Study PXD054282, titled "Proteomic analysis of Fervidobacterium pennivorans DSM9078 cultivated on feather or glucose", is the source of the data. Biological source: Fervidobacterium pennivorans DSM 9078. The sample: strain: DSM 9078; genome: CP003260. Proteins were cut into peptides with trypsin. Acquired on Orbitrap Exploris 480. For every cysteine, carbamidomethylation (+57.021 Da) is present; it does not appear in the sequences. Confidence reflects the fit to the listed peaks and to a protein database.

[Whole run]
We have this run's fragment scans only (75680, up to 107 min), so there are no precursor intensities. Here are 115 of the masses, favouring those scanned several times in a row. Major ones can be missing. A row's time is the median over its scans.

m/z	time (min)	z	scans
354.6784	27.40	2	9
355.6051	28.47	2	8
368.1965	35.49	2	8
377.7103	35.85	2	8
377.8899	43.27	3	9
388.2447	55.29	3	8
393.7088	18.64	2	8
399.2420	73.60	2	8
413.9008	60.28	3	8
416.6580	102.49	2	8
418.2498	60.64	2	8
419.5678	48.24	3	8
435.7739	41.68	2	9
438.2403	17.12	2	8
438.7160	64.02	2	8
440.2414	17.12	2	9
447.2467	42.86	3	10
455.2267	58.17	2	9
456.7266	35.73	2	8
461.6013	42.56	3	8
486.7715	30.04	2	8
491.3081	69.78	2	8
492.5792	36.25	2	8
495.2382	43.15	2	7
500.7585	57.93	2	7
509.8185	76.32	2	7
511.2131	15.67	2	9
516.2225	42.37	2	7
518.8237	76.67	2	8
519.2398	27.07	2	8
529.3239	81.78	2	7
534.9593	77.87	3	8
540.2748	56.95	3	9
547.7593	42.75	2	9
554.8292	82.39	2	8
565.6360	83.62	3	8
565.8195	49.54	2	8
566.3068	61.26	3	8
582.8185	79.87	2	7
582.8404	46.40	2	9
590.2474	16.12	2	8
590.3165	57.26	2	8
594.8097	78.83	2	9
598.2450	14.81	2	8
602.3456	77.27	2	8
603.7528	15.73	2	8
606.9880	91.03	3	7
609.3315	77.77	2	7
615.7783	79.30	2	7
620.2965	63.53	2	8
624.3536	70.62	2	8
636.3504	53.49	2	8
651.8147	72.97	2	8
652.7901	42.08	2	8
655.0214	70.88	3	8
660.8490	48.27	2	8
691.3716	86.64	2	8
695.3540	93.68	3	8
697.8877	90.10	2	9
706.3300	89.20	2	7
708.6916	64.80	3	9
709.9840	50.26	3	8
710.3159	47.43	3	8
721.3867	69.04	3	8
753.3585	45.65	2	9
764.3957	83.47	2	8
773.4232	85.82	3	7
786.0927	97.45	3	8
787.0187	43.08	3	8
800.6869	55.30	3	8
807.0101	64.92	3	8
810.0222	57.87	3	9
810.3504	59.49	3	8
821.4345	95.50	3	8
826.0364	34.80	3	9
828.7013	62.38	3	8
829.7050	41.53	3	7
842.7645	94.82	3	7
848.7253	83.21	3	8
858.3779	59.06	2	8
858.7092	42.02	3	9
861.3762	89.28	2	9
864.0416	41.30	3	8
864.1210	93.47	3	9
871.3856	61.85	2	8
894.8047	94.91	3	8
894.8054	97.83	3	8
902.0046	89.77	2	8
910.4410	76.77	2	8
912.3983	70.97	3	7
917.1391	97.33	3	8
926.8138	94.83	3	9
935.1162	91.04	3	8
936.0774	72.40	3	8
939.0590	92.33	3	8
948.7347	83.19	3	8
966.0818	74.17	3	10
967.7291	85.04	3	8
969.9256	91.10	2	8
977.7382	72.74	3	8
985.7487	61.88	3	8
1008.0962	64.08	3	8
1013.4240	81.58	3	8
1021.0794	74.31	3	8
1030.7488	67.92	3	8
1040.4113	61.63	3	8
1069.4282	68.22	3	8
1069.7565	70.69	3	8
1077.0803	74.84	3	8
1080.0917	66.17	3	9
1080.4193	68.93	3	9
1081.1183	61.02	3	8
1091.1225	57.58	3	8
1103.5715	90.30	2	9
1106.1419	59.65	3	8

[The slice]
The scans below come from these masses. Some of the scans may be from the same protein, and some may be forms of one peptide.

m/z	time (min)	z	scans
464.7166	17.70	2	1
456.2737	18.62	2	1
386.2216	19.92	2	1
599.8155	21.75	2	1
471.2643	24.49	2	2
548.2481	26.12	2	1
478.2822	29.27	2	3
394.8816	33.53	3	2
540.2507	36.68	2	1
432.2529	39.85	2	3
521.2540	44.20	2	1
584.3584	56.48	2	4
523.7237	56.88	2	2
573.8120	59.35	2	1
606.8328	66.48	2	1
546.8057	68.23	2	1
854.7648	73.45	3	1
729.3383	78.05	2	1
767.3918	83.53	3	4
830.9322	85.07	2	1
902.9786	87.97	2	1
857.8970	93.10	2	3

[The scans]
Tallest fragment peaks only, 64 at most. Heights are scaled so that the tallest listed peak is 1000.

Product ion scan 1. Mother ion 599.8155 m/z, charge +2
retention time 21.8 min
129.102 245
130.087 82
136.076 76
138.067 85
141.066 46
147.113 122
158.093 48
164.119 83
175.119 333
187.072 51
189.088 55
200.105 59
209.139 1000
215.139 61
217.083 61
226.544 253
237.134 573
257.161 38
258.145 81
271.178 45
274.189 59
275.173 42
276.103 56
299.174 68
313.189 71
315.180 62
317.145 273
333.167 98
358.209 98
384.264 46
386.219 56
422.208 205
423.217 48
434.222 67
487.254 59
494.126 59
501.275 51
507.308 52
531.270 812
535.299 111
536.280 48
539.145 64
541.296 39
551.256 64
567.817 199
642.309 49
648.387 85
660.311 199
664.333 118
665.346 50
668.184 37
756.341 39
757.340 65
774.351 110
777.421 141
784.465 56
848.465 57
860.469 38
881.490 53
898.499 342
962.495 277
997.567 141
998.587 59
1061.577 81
Fragment annotation:
mz,ion
147.113,y1
275.173,y2
551.256,y4
664.333,y5
848.465,y7
962.495,y8
1061.577,y9
237.134,b2
422.208,b4
535.299,b5
648.387,b6
777.421,b7
129.102,y1-H2O
130.087,y1-NH3
257.161,y2-H2O
258.145,y2-NH3
358.209,y3-CH4SO
487.254,y4-CH4SO
898.499,y8-CH4SO
997.567,y9-CH4SO
333.167,b3-H2O
209.139,a2
507.308,a5
567.817,precursor-CH4SO++
299.174,internal NAI
Proposed peptide: HVNAILEM(ox)QK
How sure: 0.99
From: Urocanate hydratase (hutU, H9UEG2)

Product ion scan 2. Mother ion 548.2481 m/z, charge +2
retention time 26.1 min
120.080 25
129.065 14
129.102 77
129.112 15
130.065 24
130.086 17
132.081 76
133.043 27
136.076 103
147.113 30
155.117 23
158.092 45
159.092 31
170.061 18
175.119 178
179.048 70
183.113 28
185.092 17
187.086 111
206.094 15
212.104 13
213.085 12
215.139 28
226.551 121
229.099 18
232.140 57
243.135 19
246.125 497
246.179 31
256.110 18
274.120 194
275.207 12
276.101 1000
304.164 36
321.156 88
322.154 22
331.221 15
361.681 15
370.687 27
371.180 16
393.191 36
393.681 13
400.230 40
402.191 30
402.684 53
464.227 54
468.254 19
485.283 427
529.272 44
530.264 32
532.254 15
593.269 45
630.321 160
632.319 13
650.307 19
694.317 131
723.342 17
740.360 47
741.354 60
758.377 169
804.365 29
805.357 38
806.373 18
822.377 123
Fragment annotation:
mz,ion
175.119,y1
322.154,y2
393.191,y3
464.227,y4
593.269,y5
694.317,y6
822.377,y7
274.120,b2
158.092,y1-NH3
400.230,y4-CH4SO
529.272,y5-CH4SO
630.321,y6-CH4SO
758.377,y7-CH4SO
804.365,y7-H2O
805.357,y7-NH3
402.684,y7-H2O++
256.110,b2-H2O
246.125,a2
129.112,Imm-R
159.092,Imm-W
Proposed peptide: SWQTEAAM(ox)R
How sure: 0.99
From: Urocanate hydratase (hutU, H9UEG2)

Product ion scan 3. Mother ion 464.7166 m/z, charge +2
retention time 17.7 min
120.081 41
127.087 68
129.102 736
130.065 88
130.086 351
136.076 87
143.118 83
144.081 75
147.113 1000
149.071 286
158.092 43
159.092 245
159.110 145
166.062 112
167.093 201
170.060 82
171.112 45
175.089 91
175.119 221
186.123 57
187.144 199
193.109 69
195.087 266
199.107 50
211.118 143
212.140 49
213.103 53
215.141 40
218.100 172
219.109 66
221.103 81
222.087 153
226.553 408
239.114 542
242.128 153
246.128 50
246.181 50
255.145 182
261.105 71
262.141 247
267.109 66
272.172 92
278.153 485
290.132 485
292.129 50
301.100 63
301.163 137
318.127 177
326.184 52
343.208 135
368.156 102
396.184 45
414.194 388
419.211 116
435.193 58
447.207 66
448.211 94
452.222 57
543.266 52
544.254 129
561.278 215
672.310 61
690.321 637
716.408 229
Fragment annotation:
mz,ion
175.119,y1
272.172,y2
343.208,y3
561.278,y4
690.321,y5
414.194,y6++
239.114,b2
368.156,b3
158.092,y1-NH3
255.145,y2-NH3
326.184,y3-NH3
543.266,y4-H2O
544.254,y4-NH3
672.310,y5-H2O
221.103,b2-H2O
211.118,a2
159.092,Imm-W
Proposed peptide: THEW(diox)APR
How sure: 0.90
From: Urocanate hydratase (hutU, H9UEG2)

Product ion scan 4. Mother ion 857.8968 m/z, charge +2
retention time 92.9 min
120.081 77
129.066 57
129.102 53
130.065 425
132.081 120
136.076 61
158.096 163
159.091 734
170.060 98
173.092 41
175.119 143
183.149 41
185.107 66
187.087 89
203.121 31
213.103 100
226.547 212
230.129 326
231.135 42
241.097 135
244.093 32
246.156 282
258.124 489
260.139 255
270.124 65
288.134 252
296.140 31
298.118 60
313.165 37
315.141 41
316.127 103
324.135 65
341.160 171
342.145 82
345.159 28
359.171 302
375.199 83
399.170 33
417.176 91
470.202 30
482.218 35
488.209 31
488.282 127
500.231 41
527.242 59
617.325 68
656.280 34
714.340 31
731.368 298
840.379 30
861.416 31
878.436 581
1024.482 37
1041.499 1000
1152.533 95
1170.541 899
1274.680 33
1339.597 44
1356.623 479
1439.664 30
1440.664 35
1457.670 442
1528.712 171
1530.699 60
Fragment annotation:
mz,ion
175.119,y1
246.156,y2
375.199,y3
488.282,y4
617.325,y5
731.368,y6
878.436,y7
1041.499,y8
1170.541,y9
1356.623,y10
1457.670,y11
1528.712,y12
258.124,b2
359.171,b3
714.340,y6-NH3
861.416,y7-NH3
1024.482,y8-NH3
1152.533,y9-H2O
1339.597,y10-NH3
1439.664,y11-H2O
341.160,b3-H2O
527.242,b4-H2O
656.280,b5-H2O
230.129,a2
173.092,internal AT
244.093,internal NE
260.139,internal TW-CO
270.124,internal TW-H2O
288.134,internal TW
298.118,internal WE-H2O
316.127,internal WE
417.176,internal TWE
120.081,Imm-F
136.076,Imm-Y
159.091,Imm-W
1440.664,y11-H2O isotope
Proposed peptide: WATWEYFNELEAR
How sure: 0.99
From: Urocanate hydratase (hutU, H9UEG2)

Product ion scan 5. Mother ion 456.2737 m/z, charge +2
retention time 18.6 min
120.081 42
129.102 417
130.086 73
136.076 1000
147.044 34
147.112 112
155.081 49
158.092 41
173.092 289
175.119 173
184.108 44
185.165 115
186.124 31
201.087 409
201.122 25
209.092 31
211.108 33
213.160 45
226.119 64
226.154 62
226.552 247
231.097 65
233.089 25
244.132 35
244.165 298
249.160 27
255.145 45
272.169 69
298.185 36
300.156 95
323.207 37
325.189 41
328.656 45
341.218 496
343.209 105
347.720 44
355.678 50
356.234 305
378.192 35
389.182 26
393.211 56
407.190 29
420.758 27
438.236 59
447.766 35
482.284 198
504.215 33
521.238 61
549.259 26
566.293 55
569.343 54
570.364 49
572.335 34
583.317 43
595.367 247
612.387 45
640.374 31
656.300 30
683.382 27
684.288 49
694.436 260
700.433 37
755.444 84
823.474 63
Fragment annotation:
mz,ion
175.119,y1
272.169,y2
343.209,y3
612.387,y5
356.234,y6++
420.758,y7++
201.087,b2
300.156,b3
569.343,b5
640.374,b6
158.092,y1-NH3
255.145,y2-NH3
482.284,y4-NH3
595.367,y5-NH3
298.185,y5-NH3++
694.436,y6-NH3
347.720,y6-NH3++
823.474,y7-NH3
173.092,a2
447.766,precursor-NH3++
Proposed peptide: AEVIRAPR
How sure: 0.99
From: Urocanate hydratase (hutU, H9UEG2)

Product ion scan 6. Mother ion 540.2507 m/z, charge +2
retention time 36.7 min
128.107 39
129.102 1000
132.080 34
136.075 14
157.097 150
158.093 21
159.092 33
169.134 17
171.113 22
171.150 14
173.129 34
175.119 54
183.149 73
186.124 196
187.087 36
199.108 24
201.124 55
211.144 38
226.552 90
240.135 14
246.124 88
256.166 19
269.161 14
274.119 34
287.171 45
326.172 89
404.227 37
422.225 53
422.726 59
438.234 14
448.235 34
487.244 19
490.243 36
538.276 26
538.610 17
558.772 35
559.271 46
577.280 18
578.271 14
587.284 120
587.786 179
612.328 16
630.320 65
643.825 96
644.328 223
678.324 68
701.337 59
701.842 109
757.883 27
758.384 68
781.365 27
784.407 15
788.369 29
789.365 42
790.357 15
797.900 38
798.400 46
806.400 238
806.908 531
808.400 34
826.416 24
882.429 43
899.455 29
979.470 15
Compared with scan 2, the neutral mass is about 15.99 Da lighter. The peaks in common include scan 2's b2 and y1. Moved by the same mass: that scan's y4 to 448.235, y5 to 577.280, y6 to 678.324.
Fragment annotation:
mz,ion
175.119,y1
448.235,y4
577.280,y5
678.324,y6
274.119,b2
158.093,y1-NH3
559.271,y5-H2O
788.369,y7-H2O
789.365,y7-NH3
246.124,a2
159.092,Imm-W
Proposed peptide: SWQTEAAMR
How sure: 0.90
From: Urocanate hydratase (hutU, H9UEG2)

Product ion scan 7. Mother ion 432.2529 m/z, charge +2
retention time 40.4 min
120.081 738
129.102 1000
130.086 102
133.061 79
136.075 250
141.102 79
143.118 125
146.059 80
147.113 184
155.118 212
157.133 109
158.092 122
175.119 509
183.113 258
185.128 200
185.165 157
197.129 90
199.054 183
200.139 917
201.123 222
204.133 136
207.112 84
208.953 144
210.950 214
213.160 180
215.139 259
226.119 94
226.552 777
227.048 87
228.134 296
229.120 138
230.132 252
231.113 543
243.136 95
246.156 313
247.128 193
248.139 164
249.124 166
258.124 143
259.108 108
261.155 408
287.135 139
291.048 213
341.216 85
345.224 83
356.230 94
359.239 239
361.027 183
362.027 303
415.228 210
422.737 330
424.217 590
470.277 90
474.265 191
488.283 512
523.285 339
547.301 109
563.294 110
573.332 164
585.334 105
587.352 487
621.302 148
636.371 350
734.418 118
Fragment annotation:
mz,ion
147.113,y1
204.133,y2
261.155,y3
424.217,y4
523.285,y5
636.371,y6
228.134,b2
341.216,b3
129.102,y1-H2O
130.086,y1-NH3
585.334,b5-H2O
200.139,a2
136.075,Imm-Y
Proposed peptide: NLIVYGGK
How sure: 0.99
From: Urocanate hydratase (hutU, H9UEG2)

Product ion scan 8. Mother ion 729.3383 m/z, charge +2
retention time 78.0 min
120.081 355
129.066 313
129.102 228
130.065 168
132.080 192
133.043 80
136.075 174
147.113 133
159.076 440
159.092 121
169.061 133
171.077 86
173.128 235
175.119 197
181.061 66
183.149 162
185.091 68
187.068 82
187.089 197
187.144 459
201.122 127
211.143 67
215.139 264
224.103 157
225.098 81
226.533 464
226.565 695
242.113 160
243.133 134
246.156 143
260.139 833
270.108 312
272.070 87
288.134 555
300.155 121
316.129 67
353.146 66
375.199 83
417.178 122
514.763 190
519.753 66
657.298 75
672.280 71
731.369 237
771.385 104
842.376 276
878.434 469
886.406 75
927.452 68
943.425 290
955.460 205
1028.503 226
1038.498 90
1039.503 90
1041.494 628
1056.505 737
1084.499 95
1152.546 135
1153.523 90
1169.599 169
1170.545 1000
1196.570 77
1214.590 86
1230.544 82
Against scan 4, this peptide measures about 257.12 Da lighter. Recurring here: that scan's y1, y2, y3, y6, y7, y8 and y9.
Fragment annotation:
mz,ion
175.119,y1
246.156,y2
375.199,y3
731.369,y6
878.434,y7
1041.494,y8
1170.545,y9
288.134,b2
417.178,b3
1152.546,y9-H2O
1153.523,y9-NH3
260.139,a2
120.081,Imm-F
136.075,Imm-Y
159.092,Imm-W
Proposed peptide: TWEYFNELEAR
How sure: 0.99
From: Urocanate hydratase (hutU, H9UEG2)

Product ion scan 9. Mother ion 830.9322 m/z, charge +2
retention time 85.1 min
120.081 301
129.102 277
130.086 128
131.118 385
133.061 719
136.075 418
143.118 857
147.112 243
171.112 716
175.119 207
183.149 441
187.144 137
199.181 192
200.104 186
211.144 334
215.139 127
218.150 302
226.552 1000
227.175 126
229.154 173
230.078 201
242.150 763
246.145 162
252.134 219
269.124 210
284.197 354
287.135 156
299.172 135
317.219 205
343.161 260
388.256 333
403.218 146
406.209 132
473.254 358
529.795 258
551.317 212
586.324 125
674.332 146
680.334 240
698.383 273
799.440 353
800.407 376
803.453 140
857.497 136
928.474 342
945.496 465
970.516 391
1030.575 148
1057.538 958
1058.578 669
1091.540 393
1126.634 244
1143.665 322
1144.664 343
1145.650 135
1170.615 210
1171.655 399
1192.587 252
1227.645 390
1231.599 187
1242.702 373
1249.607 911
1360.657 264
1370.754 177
Fragment annotation:
mz,ion
147.112,y1
218.150,y2
317.219,y3
388.256,y4
551.317,y5
698.383,y6
799.440,y7
928.474,y8
1091.540,y9
1192.587,y10
1249.607,y11
171.112,b2
284.197,b3
129.102,y1-H2O
130.086,y1-NH3
1231.599,y11-H2O
1360.657,y12-NH3
680.334,y12-H2O++
143.118,a2
242.150,internal AVA
269.124,internal QGT-H2O
287.135,internal QGT
299.172,internal LQG
120.081,Imm-F
136.075,Imm-Y
Proposed peptide: GILQGTYETFYAVAK
How sure: 0.99
From: Urocanate hydratase (hutU, H9UEG2)

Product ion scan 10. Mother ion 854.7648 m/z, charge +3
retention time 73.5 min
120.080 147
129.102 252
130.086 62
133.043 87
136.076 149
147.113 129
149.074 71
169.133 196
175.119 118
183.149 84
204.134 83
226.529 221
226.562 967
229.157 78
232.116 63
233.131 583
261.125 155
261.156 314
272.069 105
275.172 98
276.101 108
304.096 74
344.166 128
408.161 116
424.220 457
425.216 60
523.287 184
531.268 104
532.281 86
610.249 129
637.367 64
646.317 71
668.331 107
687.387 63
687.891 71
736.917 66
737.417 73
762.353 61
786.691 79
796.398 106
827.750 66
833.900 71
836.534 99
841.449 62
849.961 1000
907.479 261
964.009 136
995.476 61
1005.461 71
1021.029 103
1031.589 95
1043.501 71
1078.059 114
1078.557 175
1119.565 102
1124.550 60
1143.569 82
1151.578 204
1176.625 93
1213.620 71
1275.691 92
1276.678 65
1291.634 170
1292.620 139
Compared with scan 7, the neutral mass is about 1698.78 Da heavier. The peaks in common include that scan's y1, y2, y3, y4 and y5.
Fragment annotation:
mz,ion
147.113,y1
204.134,y2
261.156,y3
424.220,y4
523.287,y5
1031.589,y10
687.387,y13++
736.917,y14++
849.961,y16++
907.479,y17++
964.009,y18++
1021.029,y19++
1078.059,y20++
261.125,b2
408.161,b3
1151.578,b20++
129.102,y1-H2O
130.086,y1-NH3
841.449,y16-NH3++
344.166,b3-CH4SO
233.131,a2
136.076,Imm-Y
687.891,y13++ isotope
737.417,y14++ isotope
1078.557,y20++ isotope
Proposed peptide: M(ox)LM(ox)NNLDPEVARDPANLIVYGGK
How sure: 0.99
From: Urocanate hydratase (hutU, H9UEG2)

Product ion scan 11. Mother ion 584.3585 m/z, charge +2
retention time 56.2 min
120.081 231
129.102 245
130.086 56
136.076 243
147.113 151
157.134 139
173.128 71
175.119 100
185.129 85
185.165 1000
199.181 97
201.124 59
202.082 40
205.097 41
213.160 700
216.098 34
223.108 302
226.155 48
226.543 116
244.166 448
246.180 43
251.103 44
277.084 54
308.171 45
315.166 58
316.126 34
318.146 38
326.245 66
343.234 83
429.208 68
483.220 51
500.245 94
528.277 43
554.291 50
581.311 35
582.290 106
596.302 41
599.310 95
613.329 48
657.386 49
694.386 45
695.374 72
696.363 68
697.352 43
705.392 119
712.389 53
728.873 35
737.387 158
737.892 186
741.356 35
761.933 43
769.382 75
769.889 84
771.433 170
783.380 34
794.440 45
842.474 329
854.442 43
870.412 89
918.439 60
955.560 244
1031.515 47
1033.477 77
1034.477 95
Fragment annotation:
mz,ion
147.113,y1
244.166,y2
343.234,y3
771.433,y7
842.474,y8
955.560,y9
213.160,b2
326.245,b3
129.102,y1-H2O
130.086,y1-NH3
226.155,y2-H2O
694.386,b7-H2O
695.374,b7-NH3
185.165,a2
157.134,internal IA-CO
185.129,internal IA
202.082,internal NS
315.166,internal SNL
316.126,internal NSN
429.208,internal NSNL
Proposed peptide: VLIANSNLVPK
How sure: 0.99
From: Urocanate hydratase (hutU, H9UEG2)

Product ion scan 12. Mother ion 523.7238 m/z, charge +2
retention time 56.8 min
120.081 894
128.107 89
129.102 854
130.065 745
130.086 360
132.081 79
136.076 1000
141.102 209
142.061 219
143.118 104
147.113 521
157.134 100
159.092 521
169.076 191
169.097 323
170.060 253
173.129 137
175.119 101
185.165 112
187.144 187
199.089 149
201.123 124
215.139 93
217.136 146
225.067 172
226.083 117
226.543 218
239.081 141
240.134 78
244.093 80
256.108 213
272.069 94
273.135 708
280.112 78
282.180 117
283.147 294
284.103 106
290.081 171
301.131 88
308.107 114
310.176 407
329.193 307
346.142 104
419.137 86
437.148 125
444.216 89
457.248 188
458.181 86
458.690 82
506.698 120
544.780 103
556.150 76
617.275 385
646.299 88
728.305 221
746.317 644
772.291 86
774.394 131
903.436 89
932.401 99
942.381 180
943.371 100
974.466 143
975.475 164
Fragment annotation:
mz,ion
147.113,y1
310.176,y2
457.248,y3
617.275,y4
746.317,y5
932.401,y6
301.131,b2
129.102,y1-H2O
130.086,y1-NH3
728.305,y5-H2O
458.181,y6-NH3++
284.103,b2-NH3
273.135,a2
272.069,internal EC-H2O
280.112,internal CF-CO
290.081,internal EC
308.107,internal CF
419.137,internal ECF-H2O
437.148,internal ECF
120.081,Imm-F
136.076,Imm-Y
159.092,Imm-W
Proposed peptide: NWECFYK
How sure: 0.99
From: Urocanate hydratase (hutU, H9UEG2)

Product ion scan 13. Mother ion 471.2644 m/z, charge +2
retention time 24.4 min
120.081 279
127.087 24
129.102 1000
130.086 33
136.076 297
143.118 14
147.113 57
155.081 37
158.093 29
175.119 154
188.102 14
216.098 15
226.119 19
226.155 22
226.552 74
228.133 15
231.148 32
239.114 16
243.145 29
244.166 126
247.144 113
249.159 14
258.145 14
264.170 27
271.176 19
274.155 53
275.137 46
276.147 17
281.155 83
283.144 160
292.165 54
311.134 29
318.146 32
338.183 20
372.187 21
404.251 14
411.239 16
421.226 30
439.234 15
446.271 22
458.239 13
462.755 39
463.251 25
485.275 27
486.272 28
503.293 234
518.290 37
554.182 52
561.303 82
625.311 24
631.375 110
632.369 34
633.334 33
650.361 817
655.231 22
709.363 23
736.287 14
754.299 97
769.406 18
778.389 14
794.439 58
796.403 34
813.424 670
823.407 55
Fragment annotation:
mz,ion
175.119,y1
446.271,y4
503.293,y5
650.361,y6
813.424,y7
292.165,b2
439.234,b3
158.093,y1-NH3
271.176,y2-NH3
243.145,y5-H2O++
633.334,y6-NH3
796.403,y7-NH3
274.155,b2-H2O
275.137,b2-NH3
421.226,b3-H2O
264.170,a2
411.239,a3
462.755,precursor-NH3++
216.098,internal GGT
120.081,Imm-F
136.076,Imm-Y
Proposed peptide: KYFGGTLR
How sure: 0.99
From: Urocanate hydratase (hutU, H9UEG2)

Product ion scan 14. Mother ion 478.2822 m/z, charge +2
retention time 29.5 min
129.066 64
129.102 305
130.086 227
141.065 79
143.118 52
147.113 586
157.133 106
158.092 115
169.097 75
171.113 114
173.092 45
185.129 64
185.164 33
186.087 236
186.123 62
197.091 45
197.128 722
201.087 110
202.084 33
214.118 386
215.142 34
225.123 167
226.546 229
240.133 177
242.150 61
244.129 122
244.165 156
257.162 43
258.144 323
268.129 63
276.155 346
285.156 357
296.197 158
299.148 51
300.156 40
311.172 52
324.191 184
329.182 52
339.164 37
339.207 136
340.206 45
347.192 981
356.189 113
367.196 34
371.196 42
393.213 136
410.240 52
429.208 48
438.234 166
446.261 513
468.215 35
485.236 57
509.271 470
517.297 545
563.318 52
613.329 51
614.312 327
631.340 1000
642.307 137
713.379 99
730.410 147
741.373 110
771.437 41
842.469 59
Against scan 11, this peptide measures about 212.15 Da lighter. Shared peaks include scan 11's y1, y2, y7 and y8.
Fragment annotation:
mz,ion
147.113,y1
244.165,y2
771.437,y7
842.469,y8
185.129,b2
613.329,b6
129.102,y1-H2O
130.086,y1-NH3
157.133,a2
Proposed peptide: IANSNLVPK
How sure: 0.65
Other candidates: none of these (confidence 0.35)
From: Urocanate hydratase (hutU, H9UEG2), if the peptide is right

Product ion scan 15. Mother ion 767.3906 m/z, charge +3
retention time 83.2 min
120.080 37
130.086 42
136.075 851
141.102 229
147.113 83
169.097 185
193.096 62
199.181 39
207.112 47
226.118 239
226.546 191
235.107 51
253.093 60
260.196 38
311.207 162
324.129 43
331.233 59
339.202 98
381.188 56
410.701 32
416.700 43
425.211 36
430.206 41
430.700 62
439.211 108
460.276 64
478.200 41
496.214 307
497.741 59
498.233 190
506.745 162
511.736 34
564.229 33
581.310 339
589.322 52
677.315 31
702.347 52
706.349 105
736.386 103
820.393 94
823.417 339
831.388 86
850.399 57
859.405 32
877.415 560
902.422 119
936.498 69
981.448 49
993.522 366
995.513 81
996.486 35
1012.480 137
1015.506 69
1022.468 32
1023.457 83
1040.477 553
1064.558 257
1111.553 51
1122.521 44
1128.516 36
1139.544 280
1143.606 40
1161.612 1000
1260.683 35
Fragment annotation:
mz,ion
147.113,y1
260.196,y2
331.233,y3
460.276,y4
589.322,y5
736.386,y6
823.417,y7
936.498,y8
993.522,y9
1064.558,y10
1161.612,y11
581.310,y11++
1260.683,y12
381.188,b4
496.214,b5
706.349,b7
820.393,b8
410.701,b8++
877.415,b9
439.211,b9++
1040.477,b10
1139.544,b11
130.086,y1-NH3
1143.606,y11-H2O
226.118,b3-H2O
478.200,b5-H2O
859.405,b9-H2O
430.206,b9-H2O++
430.700,b9-NH3++
1022.468,b10-H2O
1023.457,b10-NH3
511.736,b10-H2O++
1122.521,b11-NH3
1012.480,b20-NH3++
1111.553,a11
141.102,internal PA-CO
169.097,internal PA
207.112,internal SF-CO
235.107,internal SF
253.093,internal HD
324.129,internal AHD
339.202,internal PAGI
120.080,Imm-F
136.075,Imm-Y
Proposed peptide: TAAHDPLNGYVPAGISFEEALK
How sure: 0.99
From: Urocanate hydratase (hutU, H9UEG2)

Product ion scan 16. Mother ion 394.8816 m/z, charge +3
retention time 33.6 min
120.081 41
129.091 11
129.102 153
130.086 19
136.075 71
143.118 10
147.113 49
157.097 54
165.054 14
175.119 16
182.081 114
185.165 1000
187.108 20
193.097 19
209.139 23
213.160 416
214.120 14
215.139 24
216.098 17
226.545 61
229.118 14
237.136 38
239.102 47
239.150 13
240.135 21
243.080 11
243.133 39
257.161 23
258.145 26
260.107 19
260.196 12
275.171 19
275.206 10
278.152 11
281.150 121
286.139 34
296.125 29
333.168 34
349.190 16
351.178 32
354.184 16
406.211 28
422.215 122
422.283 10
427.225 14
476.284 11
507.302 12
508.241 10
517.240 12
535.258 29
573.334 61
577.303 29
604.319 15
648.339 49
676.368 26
Against scan 1, this peptide measures about 15.99 Da lighter. Recurring here: scan 1's b2, b4, y1 and y2. Shifted by that mass: scan 1's y4 to 535.258, y5 to 648.339.
Fragment annotation:
mz,ion
147.113,y1
275.171,y2
406.211,y3
535.258,y4
648.339,y5
237.136,b2
351.178,b3
422.215,b4
129.102,y1-H2O
130.086,y1-NH3
257.161,y2-H2O
258.145,y2-NH3
517.240,y4-H2O
333.168,b3-H2O
209.139,a2
Proposed peptide: HVNAILEMQK
How sure: 0.99
From: Urocanate hydratase (hutU, H9UEG2)

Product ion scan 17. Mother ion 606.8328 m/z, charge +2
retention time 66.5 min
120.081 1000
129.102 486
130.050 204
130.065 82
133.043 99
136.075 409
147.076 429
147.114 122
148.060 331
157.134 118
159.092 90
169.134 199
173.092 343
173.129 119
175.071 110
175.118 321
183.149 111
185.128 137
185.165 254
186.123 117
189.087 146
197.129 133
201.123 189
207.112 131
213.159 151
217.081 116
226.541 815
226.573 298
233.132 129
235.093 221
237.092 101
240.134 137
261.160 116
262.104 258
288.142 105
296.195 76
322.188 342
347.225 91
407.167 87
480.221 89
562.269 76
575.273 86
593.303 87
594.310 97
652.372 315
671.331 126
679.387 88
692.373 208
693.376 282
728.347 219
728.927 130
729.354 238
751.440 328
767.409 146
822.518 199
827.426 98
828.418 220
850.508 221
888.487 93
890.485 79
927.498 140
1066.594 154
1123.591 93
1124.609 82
Fragment annotation:
mz,ion
147.076,y1
262.104,y2
652.372,b6
751.440,b7
850.508,b8
1066.594,b10
130.050,y1-NH3
822.518,a8
Proposed peptide: RGIIPDVVTDQ
How sure: 0.99
From: Urocanate hydratase (hutU, H9UEG2)

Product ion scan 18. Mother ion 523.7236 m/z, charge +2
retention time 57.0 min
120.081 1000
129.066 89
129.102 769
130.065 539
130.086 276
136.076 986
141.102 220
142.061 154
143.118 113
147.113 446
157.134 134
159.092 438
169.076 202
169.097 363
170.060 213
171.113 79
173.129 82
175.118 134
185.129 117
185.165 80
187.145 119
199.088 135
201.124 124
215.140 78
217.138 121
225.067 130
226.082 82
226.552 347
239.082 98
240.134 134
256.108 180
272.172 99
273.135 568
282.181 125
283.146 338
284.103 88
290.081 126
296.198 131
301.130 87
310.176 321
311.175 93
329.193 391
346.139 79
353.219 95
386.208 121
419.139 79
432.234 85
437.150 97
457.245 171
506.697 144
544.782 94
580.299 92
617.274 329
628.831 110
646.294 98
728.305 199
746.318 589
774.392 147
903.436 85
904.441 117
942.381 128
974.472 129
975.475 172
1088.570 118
Same precursor as scan 12 and at about the same time. Recurring here: scan 12's b2, y1, y2, y3, y4 and y5.
Fragment annotation:
mz,ion
147.113,y1
310.176,y2
457.245,y3
617.274,y4
746.318,y5
301.130,b2
129.102,y1-H2O
130.086,y1-NH3
728.305,y5-H2O
284.103,b2-NH3
273.135,a2
290.081,internal EC
419.139,internal ECF-H2O
437.150,internal ECF
120.081,Imm-F
136.076,Imm-Y
159.092,Imm-W
Proposed peptide: NWECFYK
How sure: 0.99
From: Urocanate hydratase (hutU, H9UEG2)

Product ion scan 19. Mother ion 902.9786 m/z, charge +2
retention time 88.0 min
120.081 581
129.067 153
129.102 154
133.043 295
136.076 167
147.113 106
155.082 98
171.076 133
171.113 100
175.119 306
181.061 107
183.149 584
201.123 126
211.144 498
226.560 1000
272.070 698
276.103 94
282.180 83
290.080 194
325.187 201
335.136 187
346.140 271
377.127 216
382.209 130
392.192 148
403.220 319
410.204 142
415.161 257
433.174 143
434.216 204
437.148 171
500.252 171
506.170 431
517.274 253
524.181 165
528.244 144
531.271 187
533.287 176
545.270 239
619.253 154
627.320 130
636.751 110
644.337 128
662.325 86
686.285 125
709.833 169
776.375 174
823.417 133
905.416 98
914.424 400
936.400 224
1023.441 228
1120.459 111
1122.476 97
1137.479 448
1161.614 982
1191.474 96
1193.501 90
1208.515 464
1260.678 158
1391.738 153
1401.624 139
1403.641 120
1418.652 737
Compared with scan 15, this peptide measures about 495.21 Da lighter. Recurring here: scan 15's y1, y7, y11 and y12. Moved by the same mass: that scan's b7 to 211.144 (b2 here), b8 to 325.187 (b3 here), b9 to 382.209 (b4 here), b10 to 545.270 (b5 here), b11 to 644.337 (b6 here).
Fragment annotation:
mz,ion
147.113,y1
823.417,y7
1161.614,y11
1260.678,y12
211.144,b2
325.187,b3
382.209,b4
545.270,b5
644.337,b6
129.102,y1-H2O
528.244,b5-NH3
627.320,b6-NH3
183.149,a2
517.274,a5
335.136,internal NGY
120.081,Imm-F
136.076,Imm-Y
Proposed peptide: PLNGYVPAGISFEEALK
How sure: 0.90
From: Urocanate hydratase (hutU, H9UEG2)

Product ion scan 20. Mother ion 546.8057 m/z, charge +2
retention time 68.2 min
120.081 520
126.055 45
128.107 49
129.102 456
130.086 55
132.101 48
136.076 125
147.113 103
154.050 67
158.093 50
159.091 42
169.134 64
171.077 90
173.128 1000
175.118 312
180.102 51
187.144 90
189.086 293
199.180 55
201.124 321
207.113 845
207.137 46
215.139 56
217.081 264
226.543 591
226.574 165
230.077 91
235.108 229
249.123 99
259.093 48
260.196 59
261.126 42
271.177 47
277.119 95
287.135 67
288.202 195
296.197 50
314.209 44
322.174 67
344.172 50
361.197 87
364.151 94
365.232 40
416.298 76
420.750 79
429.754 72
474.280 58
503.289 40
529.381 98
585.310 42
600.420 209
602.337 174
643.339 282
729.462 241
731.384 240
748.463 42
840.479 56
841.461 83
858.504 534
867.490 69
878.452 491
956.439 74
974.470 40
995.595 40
Fragment annotation:
mz,ion
175.118,y1
288.202,y2
416.298,y3
529.381,y4
600.420,y5
729.462,y6
365.232,y6++
858.504,y7
429.754,y7++
503.289,y8++
235.108,b2
364.151,b3
158.093,y1-NH3
271.177,y2-NH3
420.750,y7-H2O++
207.113,a2
120.081,Imm-F
Proposed peptide: SFEEALKLR
How sure: 0.99
From: Urocanate hydratase (hutU, H9UEG2)

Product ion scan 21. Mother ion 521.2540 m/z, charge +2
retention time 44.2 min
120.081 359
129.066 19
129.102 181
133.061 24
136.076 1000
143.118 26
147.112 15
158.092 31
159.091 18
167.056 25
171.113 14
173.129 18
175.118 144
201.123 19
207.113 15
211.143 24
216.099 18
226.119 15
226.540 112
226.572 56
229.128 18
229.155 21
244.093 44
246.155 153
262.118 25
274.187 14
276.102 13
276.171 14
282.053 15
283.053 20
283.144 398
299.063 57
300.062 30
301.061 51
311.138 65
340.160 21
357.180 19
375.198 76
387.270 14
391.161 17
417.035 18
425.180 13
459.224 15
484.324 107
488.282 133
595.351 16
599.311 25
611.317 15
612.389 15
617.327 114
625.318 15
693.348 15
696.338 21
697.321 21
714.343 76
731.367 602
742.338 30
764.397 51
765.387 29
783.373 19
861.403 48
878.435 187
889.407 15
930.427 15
Compared with scan 8, the neutral mass is about 416.17 Da lighter. Recurring here: scan 8's y1, y2, y3, y6 and y7.
Fragment annotation:
mz,ion
175.118,y1
246.155,y2
375.198,y3
488.282,y4
617.327,y5
731.367,y6
878.435,y7
311.138,b2
425.180,b3
158.092,y1-NH3
229.128,y2-NH3
599.311,y5-H2O
714.343,y6-NH3
357.180,y6-H2O++
861.403,y7-NH3
283.144,a2
216.099,internal NE-CO
244.093,internal NE
262.118,internal FN
391.161,internal FNE
120.081,Imm-F
136.076,Imm-Y
Proposed peptide: YFNELEAR
How sure: 0.99
From: Urocanate hydratase (hutU, H9UEG2)

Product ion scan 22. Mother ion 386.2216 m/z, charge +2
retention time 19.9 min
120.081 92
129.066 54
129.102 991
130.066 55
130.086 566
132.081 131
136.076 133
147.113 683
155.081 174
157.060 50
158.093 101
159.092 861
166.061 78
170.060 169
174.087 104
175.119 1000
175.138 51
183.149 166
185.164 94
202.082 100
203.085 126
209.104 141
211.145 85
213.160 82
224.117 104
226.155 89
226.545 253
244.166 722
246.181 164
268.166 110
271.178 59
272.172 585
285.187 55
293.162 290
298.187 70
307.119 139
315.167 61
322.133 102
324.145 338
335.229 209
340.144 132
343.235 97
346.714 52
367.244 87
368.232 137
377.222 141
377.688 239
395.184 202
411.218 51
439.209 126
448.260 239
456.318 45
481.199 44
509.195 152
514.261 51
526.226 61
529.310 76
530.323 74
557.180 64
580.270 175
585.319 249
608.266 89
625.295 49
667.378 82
Against scan 11, this peptide measures about 396.27 Da lighter. Shared peaks include that scan's y1, y2 and y3.
Fragment annotation:
mz,ion
147.113,y1
244.166,y2
343.235,y3
456.318,y4
202.082,b2
129.102,y1-H2O
130.086,y1-NH3
226.155,y2-H2O
174.087,a2
315.167,internal SNL
Proposed peptide: NSNLVPK
How sure: 0.98
From: Urocanate hydratase (hutU, H9UEG2)

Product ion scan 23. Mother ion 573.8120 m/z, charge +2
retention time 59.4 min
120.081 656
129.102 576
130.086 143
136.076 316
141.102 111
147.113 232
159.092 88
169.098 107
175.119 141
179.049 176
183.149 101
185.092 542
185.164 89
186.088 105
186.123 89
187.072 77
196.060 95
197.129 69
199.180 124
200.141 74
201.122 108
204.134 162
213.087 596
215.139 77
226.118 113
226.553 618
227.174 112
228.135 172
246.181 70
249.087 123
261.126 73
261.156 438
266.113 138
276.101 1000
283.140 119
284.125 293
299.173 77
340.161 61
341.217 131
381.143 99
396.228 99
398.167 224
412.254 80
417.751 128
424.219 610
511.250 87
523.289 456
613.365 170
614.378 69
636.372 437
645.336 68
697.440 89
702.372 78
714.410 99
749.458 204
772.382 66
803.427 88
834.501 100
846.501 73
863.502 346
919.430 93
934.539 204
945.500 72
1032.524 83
Relative to scan 7, this peptide measures about 283.12 Da heavier. Recurring here: scan 7's y1, y2, y3, y4, y5 and y6. Shifted by that mass: that scan's b2 to 511.250 (b5 here).
Fragment annotation:
mz,ion
147.113,y1
204.134,y2
261.156,y3
424.219,y4
523.289,y5
636.372,y6
749.458,y7
863.502,y8
934.539,y9
213.087,b2
284.125,b3
398.167,b4
511.250,b5
129.102,y1-H2O
130.086,y1-NH3
186.123,y2-H2O
266.113,b3-H2O
381.143,b4-NH3
185.092,a2
141.102,internal PA-CO
169.098,internal PA
186.088,internal AN
199.180,internal LI-CO
200.141,internal NL-CO
227.174,internal LI
228.135,internal NL
283.140,internal PAN
299.173,internal ANL
341.217,internal NLI
396.228,internal PANL
412.254,internal ANLI
136.076,Imm-Y
Proposed peptide: DPANLIVYGGK
How sure: 0.99
From: Urocanate hydratase (hutU, H9UEG2)

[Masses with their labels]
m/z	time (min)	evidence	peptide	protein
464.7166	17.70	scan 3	THEW(diox)APR	hutU
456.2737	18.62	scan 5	AEVIRAPR	hutU
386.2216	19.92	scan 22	NSNLVPK	hutU
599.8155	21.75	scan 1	HVNAILEM(ox)QK	hutU
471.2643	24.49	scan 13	KYFGGTLR	hutU
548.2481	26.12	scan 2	SWQTEAAM(ox)R	hutU
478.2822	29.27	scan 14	IANSNLVPK (uncertain)	hutU, if the peptide is right
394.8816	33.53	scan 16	HVNAILEMQK	hutU
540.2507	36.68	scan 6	SWQTEAAMR	hutU
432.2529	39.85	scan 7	NLIVYGGK	hutU
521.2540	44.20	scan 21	YFNELEAR	hutU
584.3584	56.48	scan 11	VLIANSNLVPK	hutU
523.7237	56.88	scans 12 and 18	NWECFYK	hutU
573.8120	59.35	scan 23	DPANLIVYGGK	hutU
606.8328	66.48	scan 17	RGIIPDVVTDQ	hutU
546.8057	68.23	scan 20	SFEEALKLR	hutU
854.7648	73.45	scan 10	M(ox)LM(ox)NNLDPEVARDPANLIVYGGK	hutU
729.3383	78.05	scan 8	TWEYFNELEAR	hutU
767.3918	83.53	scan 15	TAAHDPLNGYVPAGISFEEALK	hutU
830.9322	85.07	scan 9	GILQGTYETFYAVAK	hutU
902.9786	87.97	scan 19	PLNGYVPAGISFEEALK	hutU
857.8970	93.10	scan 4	WATWEYFNELEAR	hutU

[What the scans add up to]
- Scans 1, 2, 3, 4, 5, 6, 7, 8, 9, 10, 11, 12, 13, 15, 16, 17, 18, 19, 20, 21, 22 and 23: 19 peptides of Urocanate hydratase (hutU, H9UEG2). These scans cover residues 2-9, 17-48, 54-60, 87-117, 137-159, 247-281 and 299-308 of its 551 residues. Scan 14 may belong here too.